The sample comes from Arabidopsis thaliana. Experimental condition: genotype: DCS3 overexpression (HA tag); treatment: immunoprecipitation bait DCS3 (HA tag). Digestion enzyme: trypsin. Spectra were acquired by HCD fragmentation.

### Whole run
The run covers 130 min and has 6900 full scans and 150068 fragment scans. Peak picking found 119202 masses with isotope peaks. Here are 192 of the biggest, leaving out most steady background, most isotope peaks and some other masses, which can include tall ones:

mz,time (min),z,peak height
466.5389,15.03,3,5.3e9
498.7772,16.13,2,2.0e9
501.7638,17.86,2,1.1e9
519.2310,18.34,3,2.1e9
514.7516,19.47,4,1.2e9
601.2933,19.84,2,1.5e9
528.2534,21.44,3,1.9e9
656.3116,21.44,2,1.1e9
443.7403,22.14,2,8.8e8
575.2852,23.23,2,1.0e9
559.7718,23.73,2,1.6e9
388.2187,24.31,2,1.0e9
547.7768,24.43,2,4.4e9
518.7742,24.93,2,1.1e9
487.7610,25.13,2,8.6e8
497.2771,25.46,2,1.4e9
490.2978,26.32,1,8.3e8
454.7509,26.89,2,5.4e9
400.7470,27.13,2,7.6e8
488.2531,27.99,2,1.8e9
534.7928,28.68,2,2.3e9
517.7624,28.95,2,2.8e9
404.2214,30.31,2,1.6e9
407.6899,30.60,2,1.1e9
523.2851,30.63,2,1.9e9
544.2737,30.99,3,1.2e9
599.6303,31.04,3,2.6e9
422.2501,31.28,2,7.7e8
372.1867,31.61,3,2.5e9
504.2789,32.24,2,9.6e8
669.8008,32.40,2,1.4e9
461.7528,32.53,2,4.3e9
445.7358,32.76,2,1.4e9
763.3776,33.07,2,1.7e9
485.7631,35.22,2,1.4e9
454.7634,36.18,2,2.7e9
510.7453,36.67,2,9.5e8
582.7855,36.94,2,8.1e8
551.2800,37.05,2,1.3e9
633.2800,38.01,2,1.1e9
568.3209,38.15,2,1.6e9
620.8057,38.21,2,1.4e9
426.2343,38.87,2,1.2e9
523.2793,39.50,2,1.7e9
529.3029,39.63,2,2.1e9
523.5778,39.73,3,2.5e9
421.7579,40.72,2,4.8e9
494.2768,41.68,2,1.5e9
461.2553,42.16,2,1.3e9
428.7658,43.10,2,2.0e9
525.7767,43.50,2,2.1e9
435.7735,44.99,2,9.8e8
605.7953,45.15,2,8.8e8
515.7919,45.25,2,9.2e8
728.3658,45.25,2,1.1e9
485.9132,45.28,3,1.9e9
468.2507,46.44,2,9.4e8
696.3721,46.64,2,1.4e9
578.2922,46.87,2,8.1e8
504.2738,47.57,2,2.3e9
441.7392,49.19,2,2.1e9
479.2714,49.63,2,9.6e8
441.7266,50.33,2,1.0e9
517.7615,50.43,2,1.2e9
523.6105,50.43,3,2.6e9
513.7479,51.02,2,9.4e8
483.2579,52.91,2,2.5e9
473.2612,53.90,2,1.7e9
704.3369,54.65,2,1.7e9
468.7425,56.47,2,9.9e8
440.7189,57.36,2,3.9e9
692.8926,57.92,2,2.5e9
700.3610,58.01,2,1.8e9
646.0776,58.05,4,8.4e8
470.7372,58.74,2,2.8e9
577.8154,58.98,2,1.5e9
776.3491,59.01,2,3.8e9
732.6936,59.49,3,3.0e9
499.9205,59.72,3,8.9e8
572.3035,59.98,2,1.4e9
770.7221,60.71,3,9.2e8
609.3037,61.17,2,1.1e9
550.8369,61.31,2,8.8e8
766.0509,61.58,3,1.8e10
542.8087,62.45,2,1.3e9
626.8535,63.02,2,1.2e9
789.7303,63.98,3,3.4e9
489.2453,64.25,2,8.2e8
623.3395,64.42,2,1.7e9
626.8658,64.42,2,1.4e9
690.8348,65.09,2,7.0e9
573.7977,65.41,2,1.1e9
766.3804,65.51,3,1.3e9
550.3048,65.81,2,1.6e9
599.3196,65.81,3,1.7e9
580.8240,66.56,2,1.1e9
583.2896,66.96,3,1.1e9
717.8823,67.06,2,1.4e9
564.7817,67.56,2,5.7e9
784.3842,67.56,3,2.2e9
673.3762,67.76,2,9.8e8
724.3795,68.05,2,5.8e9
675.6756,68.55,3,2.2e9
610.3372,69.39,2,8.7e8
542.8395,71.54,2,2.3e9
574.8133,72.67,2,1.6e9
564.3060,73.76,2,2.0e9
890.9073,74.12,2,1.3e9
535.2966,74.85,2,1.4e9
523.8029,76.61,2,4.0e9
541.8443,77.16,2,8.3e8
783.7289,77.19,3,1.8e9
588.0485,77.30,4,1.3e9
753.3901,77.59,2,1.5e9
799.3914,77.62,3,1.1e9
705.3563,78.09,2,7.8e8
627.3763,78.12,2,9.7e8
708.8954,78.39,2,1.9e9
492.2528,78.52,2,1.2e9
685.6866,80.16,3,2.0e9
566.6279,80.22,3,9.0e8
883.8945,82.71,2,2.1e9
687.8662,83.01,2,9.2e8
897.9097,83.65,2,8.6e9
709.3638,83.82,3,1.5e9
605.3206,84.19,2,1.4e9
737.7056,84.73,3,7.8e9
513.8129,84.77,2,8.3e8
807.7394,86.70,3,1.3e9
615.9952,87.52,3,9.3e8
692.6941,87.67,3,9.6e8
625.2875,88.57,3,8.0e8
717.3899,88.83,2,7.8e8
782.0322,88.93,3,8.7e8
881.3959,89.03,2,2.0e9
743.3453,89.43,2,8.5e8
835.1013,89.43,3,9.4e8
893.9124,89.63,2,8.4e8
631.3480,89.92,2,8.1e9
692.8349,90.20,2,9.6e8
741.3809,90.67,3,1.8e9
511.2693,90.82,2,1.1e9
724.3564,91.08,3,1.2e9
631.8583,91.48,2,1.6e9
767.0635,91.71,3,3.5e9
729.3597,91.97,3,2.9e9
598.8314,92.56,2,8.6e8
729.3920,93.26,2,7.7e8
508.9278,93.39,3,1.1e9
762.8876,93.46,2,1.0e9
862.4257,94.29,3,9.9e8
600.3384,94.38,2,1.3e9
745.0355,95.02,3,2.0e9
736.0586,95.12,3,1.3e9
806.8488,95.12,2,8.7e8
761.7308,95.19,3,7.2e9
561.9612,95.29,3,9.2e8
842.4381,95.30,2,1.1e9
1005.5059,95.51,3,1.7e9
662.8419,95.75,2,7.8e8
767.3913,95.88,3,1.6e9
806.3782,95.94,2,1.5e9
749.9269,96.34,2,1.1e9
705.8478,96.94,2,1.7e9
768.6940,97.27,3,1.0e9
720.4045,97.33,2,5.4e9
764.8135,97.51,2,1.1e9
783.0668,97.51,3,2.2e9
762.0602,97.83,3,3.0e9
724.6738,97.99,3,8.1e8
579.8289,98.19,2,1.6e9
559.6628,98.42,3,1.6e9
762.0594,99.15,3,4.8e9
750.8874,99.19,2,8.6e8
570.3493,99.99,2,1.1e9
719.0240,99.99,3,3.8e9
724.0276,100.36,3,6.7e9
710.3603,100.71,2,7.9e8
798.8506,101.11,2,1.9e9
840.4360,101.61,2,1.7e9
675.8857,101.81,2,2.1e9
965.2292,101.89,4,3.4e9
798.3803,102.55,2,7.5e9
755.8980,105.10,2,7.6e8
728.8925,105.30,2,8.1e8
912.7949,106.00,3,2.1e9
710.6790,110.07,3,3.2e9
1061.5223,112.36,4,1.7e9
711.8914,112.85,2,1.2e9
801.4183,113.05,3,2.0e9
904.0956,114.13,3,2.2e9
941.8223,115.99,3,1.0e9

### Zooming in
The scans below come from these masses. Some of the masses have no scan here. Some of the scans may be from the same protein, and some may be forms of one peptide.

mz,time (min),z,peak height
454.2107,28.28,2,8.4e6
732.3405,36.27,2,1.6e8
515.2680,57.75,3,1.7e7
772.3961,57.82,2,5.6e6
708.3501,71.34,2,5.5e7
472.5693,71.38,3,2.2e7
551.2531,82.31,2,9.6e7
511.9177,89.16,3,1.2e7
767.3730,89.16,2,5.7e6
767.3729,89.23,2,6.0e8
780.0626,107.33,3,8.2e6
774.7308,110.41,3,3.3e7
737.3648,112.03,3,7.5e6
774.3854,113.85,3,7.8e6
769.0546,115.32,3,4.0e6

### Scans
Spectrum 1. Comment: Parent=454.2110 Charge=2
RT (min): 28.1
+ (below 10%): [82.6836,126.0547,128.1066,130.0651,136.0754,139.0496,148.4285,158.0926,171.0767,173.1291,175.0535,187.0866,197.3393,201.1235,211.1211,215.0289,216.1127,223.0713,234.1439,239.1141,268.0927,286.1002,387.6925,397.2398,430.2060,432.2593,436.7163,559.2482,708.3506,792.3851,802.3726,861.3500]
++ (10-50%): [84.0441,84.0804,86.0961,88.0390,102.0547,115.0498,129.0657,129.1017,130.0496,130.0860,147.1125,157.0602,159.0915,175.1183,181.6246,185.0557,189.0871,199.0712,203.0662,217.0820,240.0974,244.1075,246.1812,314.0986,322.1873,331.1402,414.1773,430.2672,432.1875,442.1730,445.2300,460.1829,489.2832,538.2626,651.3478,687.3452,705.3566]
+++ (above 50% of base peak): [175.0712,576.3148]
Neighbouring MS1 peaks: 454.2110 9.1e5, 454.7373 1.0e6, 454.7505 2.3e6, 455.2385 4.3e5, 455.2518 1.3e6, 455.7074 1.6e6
Suggested sequence: DSESGWVK, almost certain
Fragment ions:
84.0441 imm. E-H2O
84.0804 imm. K-NH3
88.0390 a1
102.0547 imm. E
129.1017 y1-H2O
130.0860 y1-NH3
147.1125 y1
159.0915 imm. W
175.0712 a2
185.0557 b2-H2O
189.0871 SE-CO internal
199.0712 SE-H2O internal
203.0662 b2
216.1127 GW-CO internal
217.0820 SE internal
244.1075 GW internal
246.1812 y2
314.0986 b3-H2O
331.1402 SGW internal
387.6925 y7-H2O^2+
430.2060 SGWV internal
432.2593 y3
460.1829 ESGW internal
489.2832 y4
576.3148 y5
687.3452 y6-H2O
705.3566 y6
792.3851 y7

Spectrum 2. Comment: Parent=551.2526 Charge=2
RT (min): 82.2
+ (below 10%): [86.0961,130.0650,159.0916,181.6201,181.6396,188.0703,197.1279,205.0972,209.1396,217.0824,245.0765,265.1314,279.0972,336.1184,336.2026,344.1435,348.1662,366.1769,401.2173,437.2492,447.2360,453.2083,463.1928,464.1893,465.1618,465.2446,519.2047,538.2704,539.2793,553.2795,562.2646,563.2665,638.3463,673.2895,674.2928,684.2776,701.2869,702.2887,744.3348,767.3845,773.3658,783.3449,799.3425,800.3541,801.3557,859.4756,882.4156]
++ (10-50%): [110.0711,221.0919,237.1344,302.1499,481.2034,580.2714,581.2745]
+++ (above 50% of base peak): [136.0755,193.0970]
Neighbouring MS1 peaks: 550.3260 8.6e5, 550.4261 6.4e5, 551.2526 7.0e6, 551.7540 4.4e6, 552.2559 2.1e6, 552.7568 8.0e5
Suggested sequence: GYDEVHVPW, almost certain
Fragment ions:
110.0711 imm. H
136.0755 imm. Y
159.0916 imm. W
193.0970 a2
197.1279 VP internal
205.0972 y1
209.1396 VH-CO internal
217.0824 DE-CO internal
221.0919 b2
237.1344 VH internal
245.0765 DE internal
279.0972 YD internal
302.1499 y2
336.1184 b3
336.2026 VHV internal
344.1435 DEV internal
348.1662 EVH-H2O internal
366.1769 EVH internal
401.2173 y3
465.1618 b4
465.2446 EVHV internal
481.2034 DEVH internal
538.2704 y4
673.2895 a6
701.2869 b6
800.3541 b7

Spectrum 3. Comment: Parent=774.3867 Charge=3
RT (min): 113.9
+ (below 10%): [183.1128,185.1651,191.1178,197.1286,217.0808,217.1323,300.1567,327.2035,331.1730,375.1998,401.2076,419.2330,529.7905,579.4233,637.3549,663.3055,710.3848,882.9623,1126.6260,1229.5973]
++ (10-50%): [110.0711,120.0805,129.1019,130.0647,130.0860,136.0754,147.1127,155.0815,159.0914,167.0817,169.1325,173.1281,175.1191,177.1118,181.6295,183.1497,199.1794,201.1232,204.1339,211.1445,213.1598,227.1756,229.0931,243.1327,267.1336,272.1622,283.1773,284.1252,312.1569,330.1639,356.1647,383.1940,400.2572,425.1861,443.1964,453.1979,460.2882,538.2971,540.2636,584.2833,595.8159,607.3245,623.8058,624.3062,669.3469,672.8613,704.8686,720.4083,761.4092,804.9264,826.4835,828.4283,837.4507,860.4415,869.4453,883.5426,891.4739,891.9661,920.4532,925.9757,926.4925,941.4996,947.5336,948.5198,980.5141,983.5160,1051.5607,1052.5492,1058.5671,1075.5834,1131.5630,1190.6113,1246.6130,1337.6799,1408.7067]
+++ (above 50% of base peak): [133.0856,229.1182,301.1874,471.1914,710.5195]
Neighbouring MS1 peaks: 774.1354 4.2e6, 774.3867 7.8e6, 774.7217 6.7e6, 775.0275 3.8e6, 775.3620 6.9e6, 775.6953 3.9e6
Suggested sequence: (pyro)-QMLDLESLAFDQGGLLM(ox)ANKK, almost certain
Fragment ions:
120.0805 imm. F
129.1019 y1-H2O
130.0860 y1-NH3
147.1127 y1
272.1622 SLA internal
312.1569 LES-H2O internal
330.1639 LES internal
356.1647 b3
443.1964 a4
460.2882 y4
471.1914 b4
529.7905 y10-NH3^2+
538.2971 y10^2+
584.2833 b5
595.8159 y11^2+
607.3245 y5
669.3469 y12^2+
704.8686 y13^2+
720.4083 y6
761.4092 y14^2+
804.9264 y15^2+
837.4507 y16-CH4SO^2+
860.4415 y16-H2O^2+
869.4453 y16^2+
883.5426 y9-CH4SO
925.9757 y17^2+
947.5336 y9
983.5160 y18^2+
1058.5671 y10-NH3
1075.5834 y10
1126.6260 y11-CH4SO
1190.6113 y11
1337.6799 y12
1408.7067 y13

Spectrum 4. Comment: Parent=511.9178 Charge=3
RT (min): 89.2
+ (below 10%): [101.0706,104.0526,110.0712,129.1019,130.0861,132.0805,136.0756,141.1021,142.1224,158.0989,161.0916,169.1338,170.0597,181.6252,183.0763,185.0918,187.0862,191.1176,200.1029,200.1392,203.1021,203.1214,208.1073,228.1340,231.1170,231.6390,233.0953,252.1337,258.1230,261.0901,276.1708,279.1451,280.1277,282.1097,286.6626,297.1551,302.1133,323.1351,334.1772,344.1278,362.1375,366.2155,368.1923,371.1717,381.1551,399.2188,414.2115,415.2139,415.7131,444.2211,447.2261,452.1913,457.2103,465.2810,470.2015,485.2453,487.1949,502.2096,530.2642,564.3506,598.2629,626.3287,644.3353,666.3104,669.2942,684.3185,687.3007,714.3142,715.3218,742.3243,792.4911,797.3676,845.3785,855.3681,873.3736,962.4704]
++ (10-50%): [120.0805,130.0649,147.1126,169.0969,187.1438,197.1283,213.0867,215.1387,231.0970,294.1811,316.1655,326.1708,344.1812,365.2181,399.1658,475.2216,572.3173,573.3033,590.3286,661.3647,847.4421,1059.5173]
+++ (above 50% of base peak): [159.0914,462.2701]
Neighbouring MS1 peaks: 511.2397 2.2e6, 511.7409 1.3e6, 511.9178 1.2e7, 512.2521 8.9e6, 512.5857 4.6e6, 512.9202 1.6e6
Suggested sequence: ITEMPDWAQPAFK, almost certain
Fragment ions:
101.0706 imm. Q
104.0526 imm. M
120.0805 imm. F
129.1019 y1-H2O
130.0861 y1-NH3
141.1021 PA-CO internal
147.1126 y1
159.0914 imm. W
169.0969 PA internal
185.0918 PD-CO internal
187.1438 a2
197.1283 b2-H2O
200.1029 AQ internal
203.1021 TE-CO internal
213.0867 PD internal
215.1387 b2
231.0970 TE internal
231.6390 y4^2+
233.0953 EM-CO internal
258.1230 WA internal
261.0901 EM internal
276.1708 y2-H2O
294.1811 y2
297.1551 AQP internal
302.1133 DW internal
316.1655 PAF internal
326.1708 b3-H2O
344.1278 MPD internal
344.1812 b3
362.1375 TEM internal
365.2181 y3
368.1923 AQPA internal
399.1658 PDW internal
415.7131 y7-NH3^2+
444.2211 QPAF internal
447.2261 a4
457.2103 b4-H2O
462.2701 y4
470.2015 PDWA internal
475.2216 b4
530.2642 y9^2+
573.3033 y5-NH3
590.3286 y5
598.2629 PDWAQ internal
644.3353 y6-NH3
661.3647 y6
669.2942 b6-H2O
687.3007 b6
847.4421 y7
855.3681 b7-H2O
873.3736 b7
962.4704 y8
1059.5173 y9

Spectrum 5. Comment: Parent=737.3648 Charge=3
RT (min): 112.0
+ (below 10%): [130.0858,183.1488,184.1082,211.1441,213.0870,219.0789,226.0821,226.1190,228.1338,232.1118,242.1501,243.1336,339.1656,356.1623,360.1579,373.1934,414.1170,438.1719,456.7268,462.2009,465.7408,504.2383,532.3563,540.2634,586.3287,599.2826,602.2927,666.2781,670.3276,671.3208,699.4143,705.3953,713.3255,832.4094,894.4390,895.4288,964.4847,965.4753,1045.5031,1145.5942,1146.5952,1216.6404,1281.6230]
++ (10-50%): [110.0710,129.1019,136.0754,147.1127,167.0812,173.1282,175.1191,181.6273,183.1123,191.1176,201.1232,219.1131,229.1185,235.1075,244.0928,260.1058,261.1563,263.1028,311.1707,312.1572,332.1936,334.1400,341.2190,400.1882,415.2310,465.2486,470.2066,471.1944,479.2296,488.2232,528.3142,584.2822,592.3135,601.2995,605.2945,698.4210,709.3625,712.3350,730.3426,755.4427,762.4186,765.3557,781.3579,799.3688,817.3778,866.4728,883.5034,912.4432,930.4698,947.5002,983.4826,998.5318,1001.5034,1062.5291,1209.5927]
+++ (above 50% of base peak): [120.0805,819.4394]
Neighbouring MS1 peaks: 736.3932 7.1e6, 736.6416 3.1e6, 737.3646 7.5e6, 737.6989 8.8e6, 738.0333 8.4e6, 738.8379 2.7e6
Suggested sequence: QMLDLESLAFDQGGLLM(ox)ANK, almost certain
Fragment ions:
120.0805 imm. F
129.1019 y1-H2O
130.0858 y1-NH3
147.1127 y1
173.1282 SL-CO internal
183.1123 SL-H2O internal
191.1176 AF-CO internal
201.1232 SL internal
219.0789 M(ox)A internal
219.1131 AF internal
228.1338 GGL internal
229.1185 LD internal
232.1118 a2
235.1075 FD-CO internal
243.1336 LE internal
244.0928 DQ internal
260.1058 b2
261.1563 y2
263.1028 FD internal
332.1936 y3
334.1400 AFD internal
341.2190 GGLL internal
356.1623 b3-NH3
360.1579 MLD internal
373.1934 b3
415.2310 y4-CH4SO
462.2009 y4-NH3
465.7408 y9-NH3^2+
470.2066 b4-H2O
471.1944 b4-NH3
479.2296 y4
488.2232 b4
528.3142 y5-CH4SO
584.2822 b5-NH3
592.3135 y5
601.2995 b5
605.2945 y11^2+
698.4210 y7-CH4SO
705.3953 y6
712.3350 b6-H2O
713.3255 b6-NH3
730.3426 b6
755.4427 y8-CH4SO
762.4186 y7
799.3688 b7-H2O
817.3778 b7
819.4394 y8
883.5034 y9-CH4SO
912.4432 b8-H2O
930.4698 b8
947.5002 y9
983.4826 b9-H2O
998.5318 y10-CH4SO
1001.5034 b9
1045.5031 y10-NH3
1062.5291 y10
1145.5942 y11-CH4SO
1146.5952 y11-CH4SO isotope
1209.5927 y11
1216.6404 y12-CH4SO

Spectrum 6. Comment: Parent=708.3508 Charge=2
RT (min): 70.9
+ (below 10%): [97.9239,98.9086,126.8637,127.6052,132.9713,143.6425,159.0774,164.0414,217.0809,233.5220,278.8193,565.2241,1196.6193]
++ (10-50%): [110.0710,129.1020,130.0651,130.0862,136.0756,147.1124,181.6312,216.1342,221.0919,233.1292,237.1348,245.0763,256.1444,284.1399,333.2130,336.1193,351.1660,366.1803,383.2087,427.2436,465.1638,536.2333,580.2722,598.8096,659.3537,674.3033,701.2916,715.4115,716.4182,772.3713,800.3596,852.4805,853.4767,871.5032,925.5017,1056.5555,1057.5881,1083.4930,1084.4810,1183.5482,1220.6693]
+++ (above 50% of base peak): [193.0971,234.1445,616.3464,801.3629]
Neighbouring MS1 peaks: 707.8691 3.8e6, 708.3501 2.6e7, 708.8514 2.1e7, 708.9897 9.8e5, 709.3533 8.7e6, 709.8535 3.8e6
Against scan 2, the neutral mass is about 314.20 Da heavier. Recurring here: scan 2's b2, b3, b4, b6 and b7. Shifted by that mass: scan 2's y2 to 616.3464 (y5 here), y3 to 715.4115 (y6 here), y4 to 852.4805 (y7 here).
Suggested sequence: GYDEVHVPWVSK, almost certain
Fragment ions:
110.0710 imm. H
129.1020 y1-H2O
130.0862 y1-NH3
136.0756 imm. Y
147.1124 y1
193.0971 a2
216.1342 y2-H2O
217.0809 DE-CO internal
221.0919 b2
234.1445 y2
237.1348 VH internal
245.0763 DE internal
256.1444 PW-CO internal
284.1399 PW internal
333.2130 y3
336.1193 b3
366.1803 EVH internal
383.2087 VPW internal
465.1638 b4
616.3464 y5
701.2916 b6
715.4115 y6
800.3596 b7
852.4805 y7
1083.4930 b9

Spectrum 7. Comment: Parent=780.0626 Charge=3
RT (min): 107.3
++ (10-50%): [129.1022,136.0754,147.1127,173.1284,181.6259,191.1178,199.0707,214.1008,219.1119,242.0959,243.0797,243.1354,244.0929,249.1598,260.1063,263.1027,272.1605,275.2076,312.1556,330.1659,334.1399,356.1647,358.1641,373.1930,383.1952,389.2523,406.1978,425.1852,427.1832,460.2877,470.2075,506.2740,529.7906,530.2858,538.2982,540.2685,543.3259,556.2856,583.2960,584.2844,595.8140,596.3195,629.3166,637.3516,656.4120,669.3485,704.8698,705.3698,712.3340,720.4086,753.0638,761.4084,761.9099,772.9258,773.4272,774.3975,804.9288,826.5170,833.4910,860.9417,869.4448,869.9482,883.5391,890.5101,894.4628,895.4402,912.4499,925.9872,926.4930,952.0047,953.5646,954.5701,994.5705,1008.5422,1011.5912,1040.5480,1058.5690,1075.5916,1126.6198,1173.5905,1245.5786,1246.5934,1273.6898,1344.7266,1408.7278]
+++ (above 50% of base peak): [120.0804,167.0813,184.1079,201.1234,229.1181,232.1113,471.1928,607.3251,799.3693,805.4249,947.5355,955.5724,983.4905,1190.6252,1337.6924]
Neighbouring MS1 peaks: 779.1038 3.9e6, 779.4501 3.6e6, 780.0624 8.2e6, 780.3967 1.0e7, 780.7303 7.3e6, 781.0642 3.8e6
Against scan 3, the neutral mass is about 17.03 Da heavier. Recurring here: scan 3's y12, y12^2+, y13, y13^2+, y14^2+, y15^2+, y16^2+ and y17^2+. Moved by the same mass: scan 3's b3 to 373.1930.
Suggested sequence: QMLDLESLAFDQGGLLM(ox)ANKK, almost certain
Fragment ions:
120.0804 imm. F
129.1022 y1-H2O
147.1127 y1
173.1284 SL-CO internal
191.1178 AF-CO internal
201.1234 SL internal
219.1119 AF internal
229.1181 LD internal
232.1113 a2
242.0959 b2-H2O
243.0797 b2-NH3
243.1354 LE internal
244.0929 DQ internal
260.1063 b2
263.1027 FD internal
272.1605 SLA internal
275.2076 y2
312.1556 LES-H2O internal
330.1659 LES internal
334.1399 AFD internal
356.1647 b3-NH3
358.1641 DLE internal
373.1930 b3
389.2523 y3
460.2877 y4
470.2075 b4-H2O
471.1928 b4-NH3
529.7906 y10-NH3^2+
538.2982 y10^2+
543.3259 y5-CH4SO
583.2960 b5-H2O
595.8140 y11^2+
596.3195 y11^2+ isotope
607.3251 y5
637.3516 y12-CH4SO^2+
656.4120 y6-CH4SO
669.3485 y12^2+
704.8698 y13^2+
705.3698 y13^2+ isotope
712.3340 b6-H2O
720.4086 y6
761.4084 y14^2+
761.9099 y14^2+ isotope
772.9258 y15-CH4SO^2+
773.4272 y15-CH4SO^2+ isotope
799.3693 b7-H2O
804.9288 y15^2+
805.4249 y15^2+ isotope
826.5170 y8-CH4SO
833.4910 y7
860.9417 y16-NH3^2+
869.4448 y16^2+
869.9482 y16^2+ isotope
883.5391 y9-CH4SO
890.5101 y8
912.4499 b8-H2O
925.9872 y17^2+
926.4930 y17^2+ isotope
947.5355 y9
1011.5912 y10-CH4SO
1058.5690 y10-NH3
1075.5916 y10
1126.6198 y11-CH4SO
1173.5905 y11-NH3
1190.6252 y11
1245.5786 b11-H2O
1273.6898 y12-CH4SO
1337.6924 y12
1344.7266 y13-CH4SO
1408.7278 y13

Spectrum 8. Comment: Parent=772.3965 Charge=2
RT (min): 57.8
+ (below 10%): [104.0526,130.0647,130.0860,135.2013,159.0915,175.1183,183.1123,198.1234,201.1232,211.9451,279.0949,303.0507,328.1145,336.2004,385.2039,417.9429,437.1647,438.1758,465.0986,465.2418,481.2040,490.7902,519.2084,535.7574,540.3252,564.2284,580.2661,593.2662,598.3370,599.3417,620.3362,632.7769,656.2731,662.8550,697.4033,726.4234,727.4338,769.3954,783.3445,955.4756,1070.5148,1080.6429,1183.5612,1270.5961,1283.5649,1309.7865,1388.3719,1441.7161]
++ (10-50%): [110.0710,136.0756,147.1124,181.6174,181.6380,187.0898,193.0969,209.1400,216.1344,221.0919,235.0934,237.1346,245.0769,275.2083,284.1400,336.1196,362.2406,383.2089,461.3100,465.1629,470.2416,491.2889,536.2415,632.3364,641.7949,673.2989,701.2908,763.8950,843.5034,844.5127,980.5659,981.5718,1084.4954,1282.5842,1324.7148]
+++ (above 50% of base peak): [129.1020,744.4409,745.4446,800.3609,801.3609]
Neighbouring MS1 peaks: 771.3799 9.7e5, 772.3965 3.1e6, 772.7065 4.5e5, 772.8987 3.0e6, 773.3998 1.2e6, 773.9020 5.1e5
Against scan 6, this peptide measures about 128.09 Da heavier. The peaks in common include scan 6's b2, b3, b4, b6, b7 and y1. Shifted by that mass: that scan's y2 to 362.2406 (y3 here), y3 to 461.3100 (y4 here), y5 to 744.4409 (y6 here), y6 to 843.5034 (y7 here), y7 to 980.5659 (y8 here).
Suggested sequence: GYDEVHVPWVSKK, almost certain
Fragment ions:
110.0710 imm. H
129.1020 y1-H2O
130.0860 y1-NH3
136.0756 imm. Y
147.1124 y1
159.0915 imm. W
193.0969 a2
221.0919 b2
275.2083 y2
336.1196 b3
362.2406 y3
383.2089 VPW internal
437.1647 a4
461.3100 y4
465.1629 b4
470.2416 PWVS internal
481.2040 DEVH internal
490.7902 y8^2+
540.3252 y9^2+
564.2284 b5
598.3370 PWVSK internal
673.2989 a6
701.2908 b6
726.4234 y6-H2O
744.4409 y6
763.8950 precursor-NH3^2+
800.3609 b7
843.5034 y7
980.5659 y8

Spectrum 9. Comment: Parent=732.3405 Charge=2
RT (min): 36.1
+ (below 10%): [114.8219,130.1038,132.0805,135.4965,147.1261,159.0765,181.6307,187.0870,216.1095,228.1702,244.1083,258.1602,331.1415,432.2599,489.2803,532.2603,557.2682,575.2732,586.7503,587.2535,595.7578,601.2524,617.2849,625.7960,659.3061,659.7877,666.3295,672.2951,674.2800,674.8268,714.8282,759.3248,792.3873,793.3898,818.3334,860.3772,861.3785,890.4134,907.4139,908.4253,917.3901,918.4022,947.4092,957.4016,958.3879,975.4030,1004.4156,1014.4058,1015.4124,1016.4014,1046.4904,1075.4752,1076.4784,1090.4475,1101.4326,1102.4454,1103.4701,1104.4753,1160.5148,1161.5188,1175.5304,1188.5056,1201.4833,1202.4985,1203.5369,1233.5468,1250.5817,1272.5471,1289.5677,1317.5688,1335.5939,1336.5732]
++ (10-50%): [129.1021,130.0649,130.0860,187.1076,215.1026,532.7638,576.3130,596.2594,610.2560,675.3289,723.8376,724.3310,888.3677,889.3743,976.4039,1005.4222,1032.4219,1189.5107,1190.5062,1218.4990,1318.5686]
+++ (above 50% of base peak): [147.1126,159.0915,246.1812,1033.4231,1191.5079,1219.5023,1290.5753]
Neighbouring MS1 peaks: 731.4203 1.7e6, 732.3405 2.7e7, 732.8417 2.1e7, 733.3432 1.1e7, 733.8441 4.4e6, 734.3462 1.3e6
Relative to scan 1, this peptide measures about 556.26 Da heavier. Shared peaks include scan 1's y1, y2, y3, y4, y5 and y7. Moved by the same mass: that scan's b2 to 759.3248 (b7 here).
Suggested sequence: DVADRDSESGWVK, almost certain
Fragment ions:
129.1021 y1-H2O
130.0860 y1-NH3
130.1038 y1-H2O isotope
147.1126 y1
159.0915 imm. W
187.1076 a2
215.1026 b2
228.1702 y2-H2O
246.1812 y2
331.1415 SGW internal
432.2599 y3
489.2803 y4
532.2603 y9^2+
557.2682 b5
576.3130 y5
672.2951 b6
674.8268 y12^2+
759.3248 b7
792.3873 y7
860.3772 a8
861.3785 a8 isotope
888.3677 b8
907.4139 y8
947.4092 a9
975.4030 b9
1014.4058 b10-H2O
1032.4219 b10
1046.4904 y9-NH3
1161.5188 y10-NH3
1190.5062 a11
1201.4833 b11-NH3
1218.4990 b11
1289.5677 a12
1317.5688 b12

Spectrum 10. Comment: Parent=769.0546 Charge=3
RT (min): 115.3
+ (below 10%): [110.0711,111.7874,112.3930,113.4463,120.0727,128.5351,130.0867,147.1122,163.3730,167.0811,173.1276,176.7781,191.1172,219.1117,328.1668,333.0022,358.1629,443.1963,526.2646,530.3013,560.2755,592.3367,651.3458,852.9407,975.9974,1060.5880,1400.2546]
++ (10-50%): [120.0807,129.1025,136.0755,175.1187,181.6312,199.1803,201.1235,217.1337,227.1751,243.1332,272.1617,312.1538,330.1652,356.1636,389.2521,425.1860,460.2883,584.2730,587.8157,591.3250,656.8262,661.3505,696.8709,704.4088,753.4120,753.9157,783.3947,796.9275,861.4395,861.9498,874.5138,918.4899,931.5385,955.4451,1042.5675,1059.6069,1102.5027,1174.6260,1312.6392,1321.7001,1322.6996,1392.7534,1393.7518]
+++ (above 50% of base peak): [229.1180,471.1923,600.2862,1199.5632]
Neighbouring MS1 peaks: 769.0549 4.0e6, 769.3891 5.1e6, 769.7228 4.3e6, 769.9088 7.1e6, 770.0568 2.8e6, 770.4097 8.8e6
Compared with scan 3, the neutral mass is about 16.00 Da lighter. Recurring here: scan 3's b3, b4, b5, y1 and y4. Moved by the same mass, divided by the ion's charge: scan 3's y5 to 591.3250, y6 to 704.4088, y9 to 931.5385, y10 to 1059.6069, y10^2+ to 530.3013.
Suggested sequence: (pyro)-QMLDLESLAFDQGGLLMANKK, almost certain
Fragment ions:
120.0807 imm. F
129.1025 y1-H2O
130.0867 y1-NH3
147.1122 y1
272.1617 SLA internal
312.1538 LES-H2O internal
328.1668 a3
330.1652 LES internal
356.1636 b3
358.1629 DLE internal
389.2521 y3
443.1963 a4
460.2883 y4
471.1923 b4
530.3013 y10^2+
584.2730 b5
587.8157 y11^2+
591.3250 y5
661.3505 y12^2+
696.8709 y13^2+
704.4088 y6
753.4120 y14^2+
753.9157 y14^2+ isotope
796.9275 y15^2+
852.9407 y16-NH3^2+
861.4395 y16^2+
874.5138 y8
931.5385 y9
1042.5675 y10-NH3
1059.6069 y10
1174.6260 y11
1321.7001 y12
1322.6996 y12 isotope
1392.7534 y13
1393.7518 y13 isotope
Further peaks fit a co-eluting peptide: LILPFGDQFWFR/2 at m/z 769.91, with y1 175.1187, b2 227.1751, y5 783.3947, y7 955.4451, y9 1199.5632, y10 1312.6392

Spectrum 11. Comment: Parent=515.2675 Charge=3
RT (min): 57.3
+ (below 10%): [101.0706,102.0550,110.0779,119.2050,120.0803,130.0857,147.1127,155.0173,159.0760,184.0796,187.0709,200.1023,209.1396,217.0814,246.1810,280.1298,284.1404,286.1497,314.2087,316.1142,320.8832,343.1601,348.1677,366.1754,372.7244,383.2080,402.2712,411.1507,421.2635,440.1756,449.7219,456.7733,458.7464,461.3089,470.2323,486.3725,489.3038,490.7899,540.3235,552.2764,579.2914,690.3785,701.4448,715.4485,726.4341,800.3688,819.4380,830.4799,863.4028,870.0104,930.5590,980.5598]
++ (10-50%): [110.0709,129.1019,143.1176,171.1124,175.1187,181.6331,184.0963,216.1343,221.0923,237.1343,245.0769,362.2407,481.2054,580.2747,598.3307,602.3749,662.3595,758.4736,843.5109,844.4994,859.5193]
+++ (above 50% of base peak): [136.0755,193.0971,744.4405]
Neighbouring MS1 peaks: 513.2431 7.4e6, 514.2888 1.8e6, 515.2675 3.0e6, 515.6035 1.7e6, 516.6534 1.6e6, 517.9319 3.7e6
The same neutral mass as scan 8, at another charge and at about the same time. Shared peaks include that scan's y1, y3, y4, y6, y7, y8, y8^2+ and y9^2+.
Suggested sequence: GYDEVHVPWVSKK, almost certain
Fragment ions:
102.0550 imm. E
110.0709 imm. H
129.1019 y1-H2O
130.0857 y1-NH3
136.0755 imm. Y
147.1127 y1
193.0971 a2
209.1396 VH-CO internal
216.1343 SK internal
217.0814 DE-CO internal
221.0923 b2
237.1343 VH internal
245.0769 DE internal
284.1404 PW internal
348.1677 EVH-H2O internal
362.2407 y3
366.1754 EVH internal
372.7244 y6^2+
383.2080 VPW internal
461.3089 y4
481.2054 DEVH internal
490.7899 y8^2+
540.3235 y9^2+
662.3595 y11^2+
726.4341 y6-H2O
744.4405 y6
843.5109 y7
980.5598 y8

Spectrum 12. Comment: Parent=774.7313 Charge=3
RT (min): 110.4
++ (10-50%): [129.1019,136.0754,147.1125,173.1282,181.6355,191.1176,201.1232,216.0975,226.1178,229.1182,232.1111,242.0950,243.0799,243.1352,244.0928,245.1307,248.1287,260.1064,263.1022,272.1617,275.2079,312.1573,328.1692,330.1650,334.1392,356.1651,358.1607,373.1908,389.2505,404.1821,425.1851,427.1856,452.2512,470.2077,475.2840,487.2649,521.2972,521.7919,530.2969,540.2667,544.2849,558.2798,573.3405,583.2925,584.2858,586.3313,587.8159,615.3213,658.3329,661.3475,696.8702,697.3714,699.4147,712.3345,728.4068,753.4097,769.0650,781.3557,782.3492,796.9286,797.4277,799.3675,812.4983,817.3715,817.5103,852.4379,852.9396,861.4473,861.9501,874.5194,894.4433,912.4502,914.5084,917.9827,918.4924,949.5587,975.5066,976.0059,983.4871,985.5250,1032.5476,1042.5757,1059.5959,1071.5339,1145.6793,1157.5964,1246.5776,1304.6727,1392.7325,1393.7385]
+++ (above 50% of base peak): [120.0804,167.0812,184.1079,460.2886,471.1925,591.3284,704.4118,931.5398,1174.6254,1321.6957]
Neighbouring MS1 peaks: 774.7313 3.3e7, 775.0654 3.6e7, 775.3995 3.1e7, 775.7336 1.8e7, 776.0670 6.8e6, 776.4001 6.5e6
Compared with scan 7, the neutral mass is about 15.99 Da lighter. Recurring here: scan 7's b2, b3, y1, y2, y3 and y4. Shifted by that mass: scan 7's y5 to 591.3284, y6 to 704.4118, y8 to 874.5194, y9 to 931.5398, y10 to 1059.5959.
Suggested sequence: QMLDLESLAFDQGGLLMANKK, almost certain
Fragment ions:
120.0804 imm. F
129.1019 y1-H2O
147.1125 y1
173.1282 SL-CO internal
201.1232 SL internal
216.0975 DQ-CO internal
229.1182 LD internal
232.1111 a2
242.0950 b2-H2O
243.0799 b2-NH3
243.1352 LE internal
244.0928 DQ internal
245.1307 ML internal
260.1064 b2
263.1022 FD internal
272.1617 SLA internal
275.2079 y2
312.1573 LES-H2O internal
330.1650 LES internal
334.1392 AFD internal
356.1651 b3-NH3
358.1607 DLE internal
373.1908 b3
389.2505 y3
460.2886 y4
470.2077 b4-H2O
471.1925 b4-NH3
521.7919 y10-NH3^2+
530.2969 y10^2+
583.2925 b5-H2O
587.8159 y11^2+
591.3284 y5
661.3475 y12^2+
696.8702 y13^2+
697.3714 y13^2+ isotope
704.4118 y6
712.3345 b6-H2O
753.4097 y14^2+
769.0650 precursor-NH3^3+
796.9286 y15^2+
797.4277 y15^2+ isotope
799.3675 b7-H2O
817.3715 b7
852.4379 y16-H2O^2+
852.9396 y16-NH3^2+
861.4473 y16^2+
861.9501 y16^2+ isotope
874.5194 y8
912.4502 b8-H2O
914.5084 y9-NH3
917.9827 y17^2+
918.4924 y17^2+ isotope
931.5398 y9
975.5066 y18^2+
976.0059 y18^2+ isotope
983.4871 b9-H2O
1042.5757 y10-NH3
1059.5959 y10
1157.5964 y11-NH3
1174.6254 y11
1246.5776 b11-NH3
1304.6727 y12-NH3
1321.6957 y12
1392.7325 y13
1393.7385 y13 isotope

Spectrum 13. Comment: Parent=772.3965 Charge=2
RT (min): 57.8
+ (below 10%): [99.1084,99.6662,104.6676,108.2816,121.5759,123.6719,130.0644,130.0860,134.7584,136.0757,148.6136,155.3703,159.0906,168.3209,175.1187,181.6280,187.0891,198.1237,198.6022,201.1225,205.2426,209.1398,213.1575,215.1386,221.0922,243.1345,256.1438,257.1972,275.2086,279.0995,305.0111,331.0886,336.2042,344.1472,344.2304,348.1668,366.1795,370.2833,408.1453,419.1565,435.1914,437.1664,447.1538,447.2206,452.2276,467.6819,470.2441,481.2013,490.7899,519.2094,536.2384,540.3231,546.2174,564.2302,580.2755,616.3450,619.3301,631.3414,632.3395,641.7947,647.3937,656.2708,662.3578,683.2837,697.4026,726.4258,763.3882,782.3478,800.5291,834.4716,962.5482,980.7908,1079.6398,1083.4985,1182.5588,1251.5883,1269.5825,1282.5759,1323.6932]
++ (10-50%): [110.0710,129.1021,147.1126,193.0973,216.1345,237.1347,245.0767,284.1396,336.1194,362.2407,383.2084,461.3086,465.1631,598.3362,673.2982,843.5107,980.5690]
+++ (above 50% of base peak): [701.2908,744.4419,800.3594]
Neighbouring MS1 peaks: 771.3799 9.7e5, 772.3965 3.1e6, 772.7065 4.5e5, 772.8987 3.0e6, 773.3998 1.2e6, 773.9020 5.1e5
The same precursor as scan 8 and at about the same time. Shared peaks include scan 8's y2, y3, y4, y6, y7, y8, y8^2+ and y9^2+.
Suggested sequence: GYDEVHVPWVSKK, almost certain
Fragment ions:
110.0710 imm. H
129.1021 y1-H2O
130.0860 y1-NH3
136.0757 imm. Y
147.1126 y1
159.0906 imm. W
193.0973 a2
198.1237 SK-H2O internal
209.1398 VH-CO internal
216.1345 SK internal
221.0922 b2
237.1347 VH internal
245.0767 DE internal
256.1438 PW-CO internal
257.1972 y2-H2O
275.2086 y2
279.0995 YD internal
284.1396 PW internal
336.1194 b3
336.2042 VHV internal
344.1472 DEV internal
344.2304 y3-H2O
348.1668 EVH-H2O internal
362.2407 y3
366.1795 EVH internal
383.2084 VPW internal
437.1664 a4
447.1538 b4-H2O
461.3086 y4
465.1631 b4
470.2441 PWVS internal
490.7899 y8^2+
536.2384 a5
540.3231 y9^2+
546.2174 b5-H2O
564.2302 b5
598.3362 PWVSK internal
647.3937 y5
662.3578 y11^2+
673.2982 a6
683.2837 b6-H2O
701.2908 b6
726.4258 y6-H2O
744.4419 y6
763.3882 precursor-H2O^2+
782.3478 b7-H2O
800.3594 b7
843.5107 y7
980.5690 y8
1079.6398 y9
1083.4985 b9
1182.5588 b10
1251.5883 b11-H2O
1269.5825 b11

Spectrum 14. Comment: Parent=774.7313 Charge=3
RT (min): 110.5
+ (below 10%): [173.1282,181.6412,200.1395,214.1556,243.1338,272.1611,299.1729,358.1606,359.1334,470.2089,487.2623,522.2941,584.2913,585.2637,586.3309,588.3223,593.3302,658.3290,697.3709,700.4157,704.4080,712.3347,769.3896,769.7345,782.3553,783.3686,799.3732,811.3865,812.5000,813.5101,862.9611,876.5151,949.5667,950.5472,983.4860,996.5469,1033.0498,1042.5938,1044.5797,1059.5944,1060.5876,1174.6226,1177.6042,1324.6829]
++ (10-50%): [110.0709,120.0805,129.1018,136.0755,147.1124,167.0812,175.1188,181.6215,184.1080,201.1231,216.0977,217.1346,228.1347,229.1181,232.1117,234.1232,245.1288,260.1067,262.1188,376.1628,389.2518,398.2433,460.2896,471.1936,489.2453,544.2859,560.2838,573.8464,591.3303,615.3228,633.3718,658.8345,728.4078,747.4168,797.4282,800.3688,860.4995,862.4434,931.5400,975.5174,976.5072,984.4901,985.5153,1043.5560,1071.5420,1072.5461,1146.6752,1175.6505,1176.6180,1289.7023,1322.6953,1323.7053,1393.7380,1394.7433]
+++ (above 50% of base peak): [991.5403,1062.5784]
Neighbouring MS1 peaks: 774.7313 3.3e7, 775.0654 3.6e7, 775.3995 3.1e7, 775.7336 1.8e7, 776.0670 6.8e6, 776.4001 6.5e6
Same precursor as scan 12 and at about the same time. Shared peaks include that scan's y3, y4, y5, y6, y9, y10, y11 and y18^2+.
Suggested sequence: QMLDLESLAFDQGGLLMANKK, almost certain
Fragment ions:
120.0805 imm. F
129.1018 y1-H2O
147.1124 y1
232.1117 a2
260.1067 b2
389.2518 y3
460.2896 y4
470.2089 b4-H2O
471.1936 b4-NH3
591.3303 y5
704.4080 y6
712.3347 b6-H2O
799.3732 b7-H2O
931.5400 y9
975.5174 y18^2+
983.4860 b9-H2O
984.4901 b9-NH3
1059.5944 y10
1174.6226 y11

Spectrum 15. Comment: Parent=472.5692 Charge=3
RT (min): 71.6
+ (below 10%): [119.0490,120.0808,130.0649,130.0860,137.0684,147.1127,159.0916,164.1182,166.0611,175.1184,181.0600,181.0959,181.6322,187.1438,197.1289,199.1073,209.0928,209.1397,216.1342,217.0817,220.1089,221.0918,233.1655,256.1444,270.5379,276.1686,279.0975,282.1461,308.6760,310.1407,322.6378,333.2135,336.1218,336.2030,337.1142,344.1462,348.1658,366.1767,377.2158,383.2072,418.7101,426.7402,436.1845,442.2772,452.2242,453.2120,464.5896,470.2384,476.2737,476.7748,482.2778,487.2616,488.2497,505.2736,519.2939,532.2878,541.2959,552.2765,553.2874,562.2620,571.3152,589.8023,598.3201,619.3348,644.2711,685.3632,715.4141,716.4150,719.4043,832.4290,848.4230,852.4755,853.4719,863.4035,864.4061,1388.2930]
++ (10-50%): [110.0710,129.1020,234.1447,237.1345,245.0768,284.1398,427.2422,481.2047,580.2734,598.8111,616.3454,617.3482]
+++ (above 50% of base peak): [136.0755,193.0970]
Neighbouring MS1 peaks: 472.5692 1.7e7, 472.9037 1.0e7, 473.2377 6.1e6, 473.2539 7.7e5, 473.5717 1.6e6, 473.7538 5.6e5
Same neutral mass as scan 6, at another charge. Shared peaks include that scan's b2, b3, y1, y2, y3, y5, y6 and y7.
Suggested sequence: GYDEVHVPWVSK, almost certain
Fragment ions:
110.0710 imm. H
129.1020 y1-H2O
130.0860 y1-NH3
136.0755 imm. Y
147.1127 y1
159.0916 imm. W
193.0970 a2
197.1289 VP internal
209.1397 VH-CO internal
216.1342 y2-H2O
217.0817 DE-CO internal
221.0918 b2
234.1447 y2
237.1345 VH internal
245.0768 DE internal
256.1444 PW-CO internal
279.0975 YD internal
284.1398 PW internal
308.6760 y5^2+
333.2135 y3
336.1218 b3
336.2030 VHV internal
344.1462 DEV internal
348.1658 EVH-H2O internal
366.1767 EVH internal
383.2072 VPW internal
426.7402 y7^2+
470.2384 PWVS internal
476.2737 y8^2+
481.2047 DEVH internal
482.2778 VPWV internal
519.2939 y4
532.2878 y9-NH3^2+
589.8023 y10-NH3^2+
616.3454 y5
715.4141 y6
852.4755 y7

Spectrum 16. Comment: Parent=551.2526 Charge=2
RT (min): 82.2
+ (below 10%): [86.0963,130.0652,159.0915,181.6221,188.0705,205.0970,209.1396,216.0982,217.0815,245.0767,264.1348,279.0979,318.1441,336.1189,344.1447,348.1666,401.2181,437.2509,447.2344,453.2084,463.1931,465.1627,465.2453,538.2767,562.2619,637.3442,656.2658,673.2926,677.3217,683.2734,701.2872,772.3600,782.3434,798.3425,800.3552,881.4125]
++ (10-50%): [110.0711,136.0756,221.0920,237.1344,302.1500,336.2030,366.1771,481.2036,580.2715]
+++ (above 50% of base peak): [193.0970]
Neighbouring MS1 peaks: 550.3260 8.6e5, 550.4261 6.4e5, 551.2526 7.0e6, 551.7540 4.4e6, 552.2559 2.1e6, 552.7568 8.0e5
Same precursor as scan 2 and at about the same time. The peaks in common include scan 2's b3, b4, b6, b7, y1, y2, y3 and y4.
Suggested sequence: GYDEVHVPW, almost certain
Fragment ions:
110.0711 imm. H
136.0756 imm. Y
159.0915 imm. W
193.0970 a2
205.0970 y1
209.1396 VH-CO internal
217.0815 DE-CO internal
221.0920 b2
237.1344 VH internal
245.0767 DE internal
279.0979 YD internal
302.1500 y2
336.1189 b3
336.2030 VHV internal
344.1447 DEV internal
348.1666 EVH-H2O internal
366.1771 EVH internal
401.2181 y3
465.1627 b4
465.2453 EVHV internal
481.2036 DEVH internal
538.2767 y4
637.3442 y5
673.2926 a6
683.2734 b6-H2O
701.2872 b6
772.3600 a7
782.3434 b7-H2O
800.3552 b7
881.4125 y7

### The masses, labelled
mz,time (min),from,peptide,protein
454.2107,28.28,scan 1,DSESGWVK,BRR2A
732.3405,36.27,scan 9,DVADRDSESGWVK,BRR2A
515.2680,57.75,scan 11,GYDEVHVPWVSKK,BRR2A
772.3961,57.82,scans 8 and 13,GYDEVHVPWVSKK,BRR2A
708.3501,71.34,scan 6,GYDEVHVPWVSK,BRR2A
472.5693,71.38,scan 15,GYDEVHVPWVSK,BRR2A
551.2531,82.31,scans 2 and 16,GYDEVHVPW,BRR2A
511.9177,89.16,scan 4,ITEMPDWAQPAFK,BRR2A
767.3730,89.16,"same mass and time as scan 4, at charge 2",ITEMPDWAQPAFK,BRR2A
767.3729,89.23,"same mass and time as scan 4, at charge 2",ITEMPDWAQPAFK,BRR2A
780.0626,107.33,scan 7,QMLDLESLAFDQGGLLM(ox)ANKK,BRR2A
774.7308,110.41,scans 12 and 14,QMLDLESLAFDQGGLLMANKK,BRR2A
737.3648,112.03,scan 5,QMLDLESLAFDQGGLLM(ox)ANK,BRR2A
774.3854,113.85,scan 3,(pyro)-QMLDLESLAFDQGGLLM(ox)ANKK,BRR2A
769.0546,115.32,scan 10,(pyro)-QMLDLESLAFDQGGLLMANKK,BRR2A

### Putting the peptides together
- Scans 1, 2, 3, 4, 5, 6, 7, 8, 9, 10, 11, 12, 13, 14, 15 and 16: 8 peptides of DExH-box ATP-dependent RNA helicase DExH12 (BRR2A, Q9SYP1). These scans cover residues 416-428, 432-452, 466-478 and 488-500 of its 2171 residues.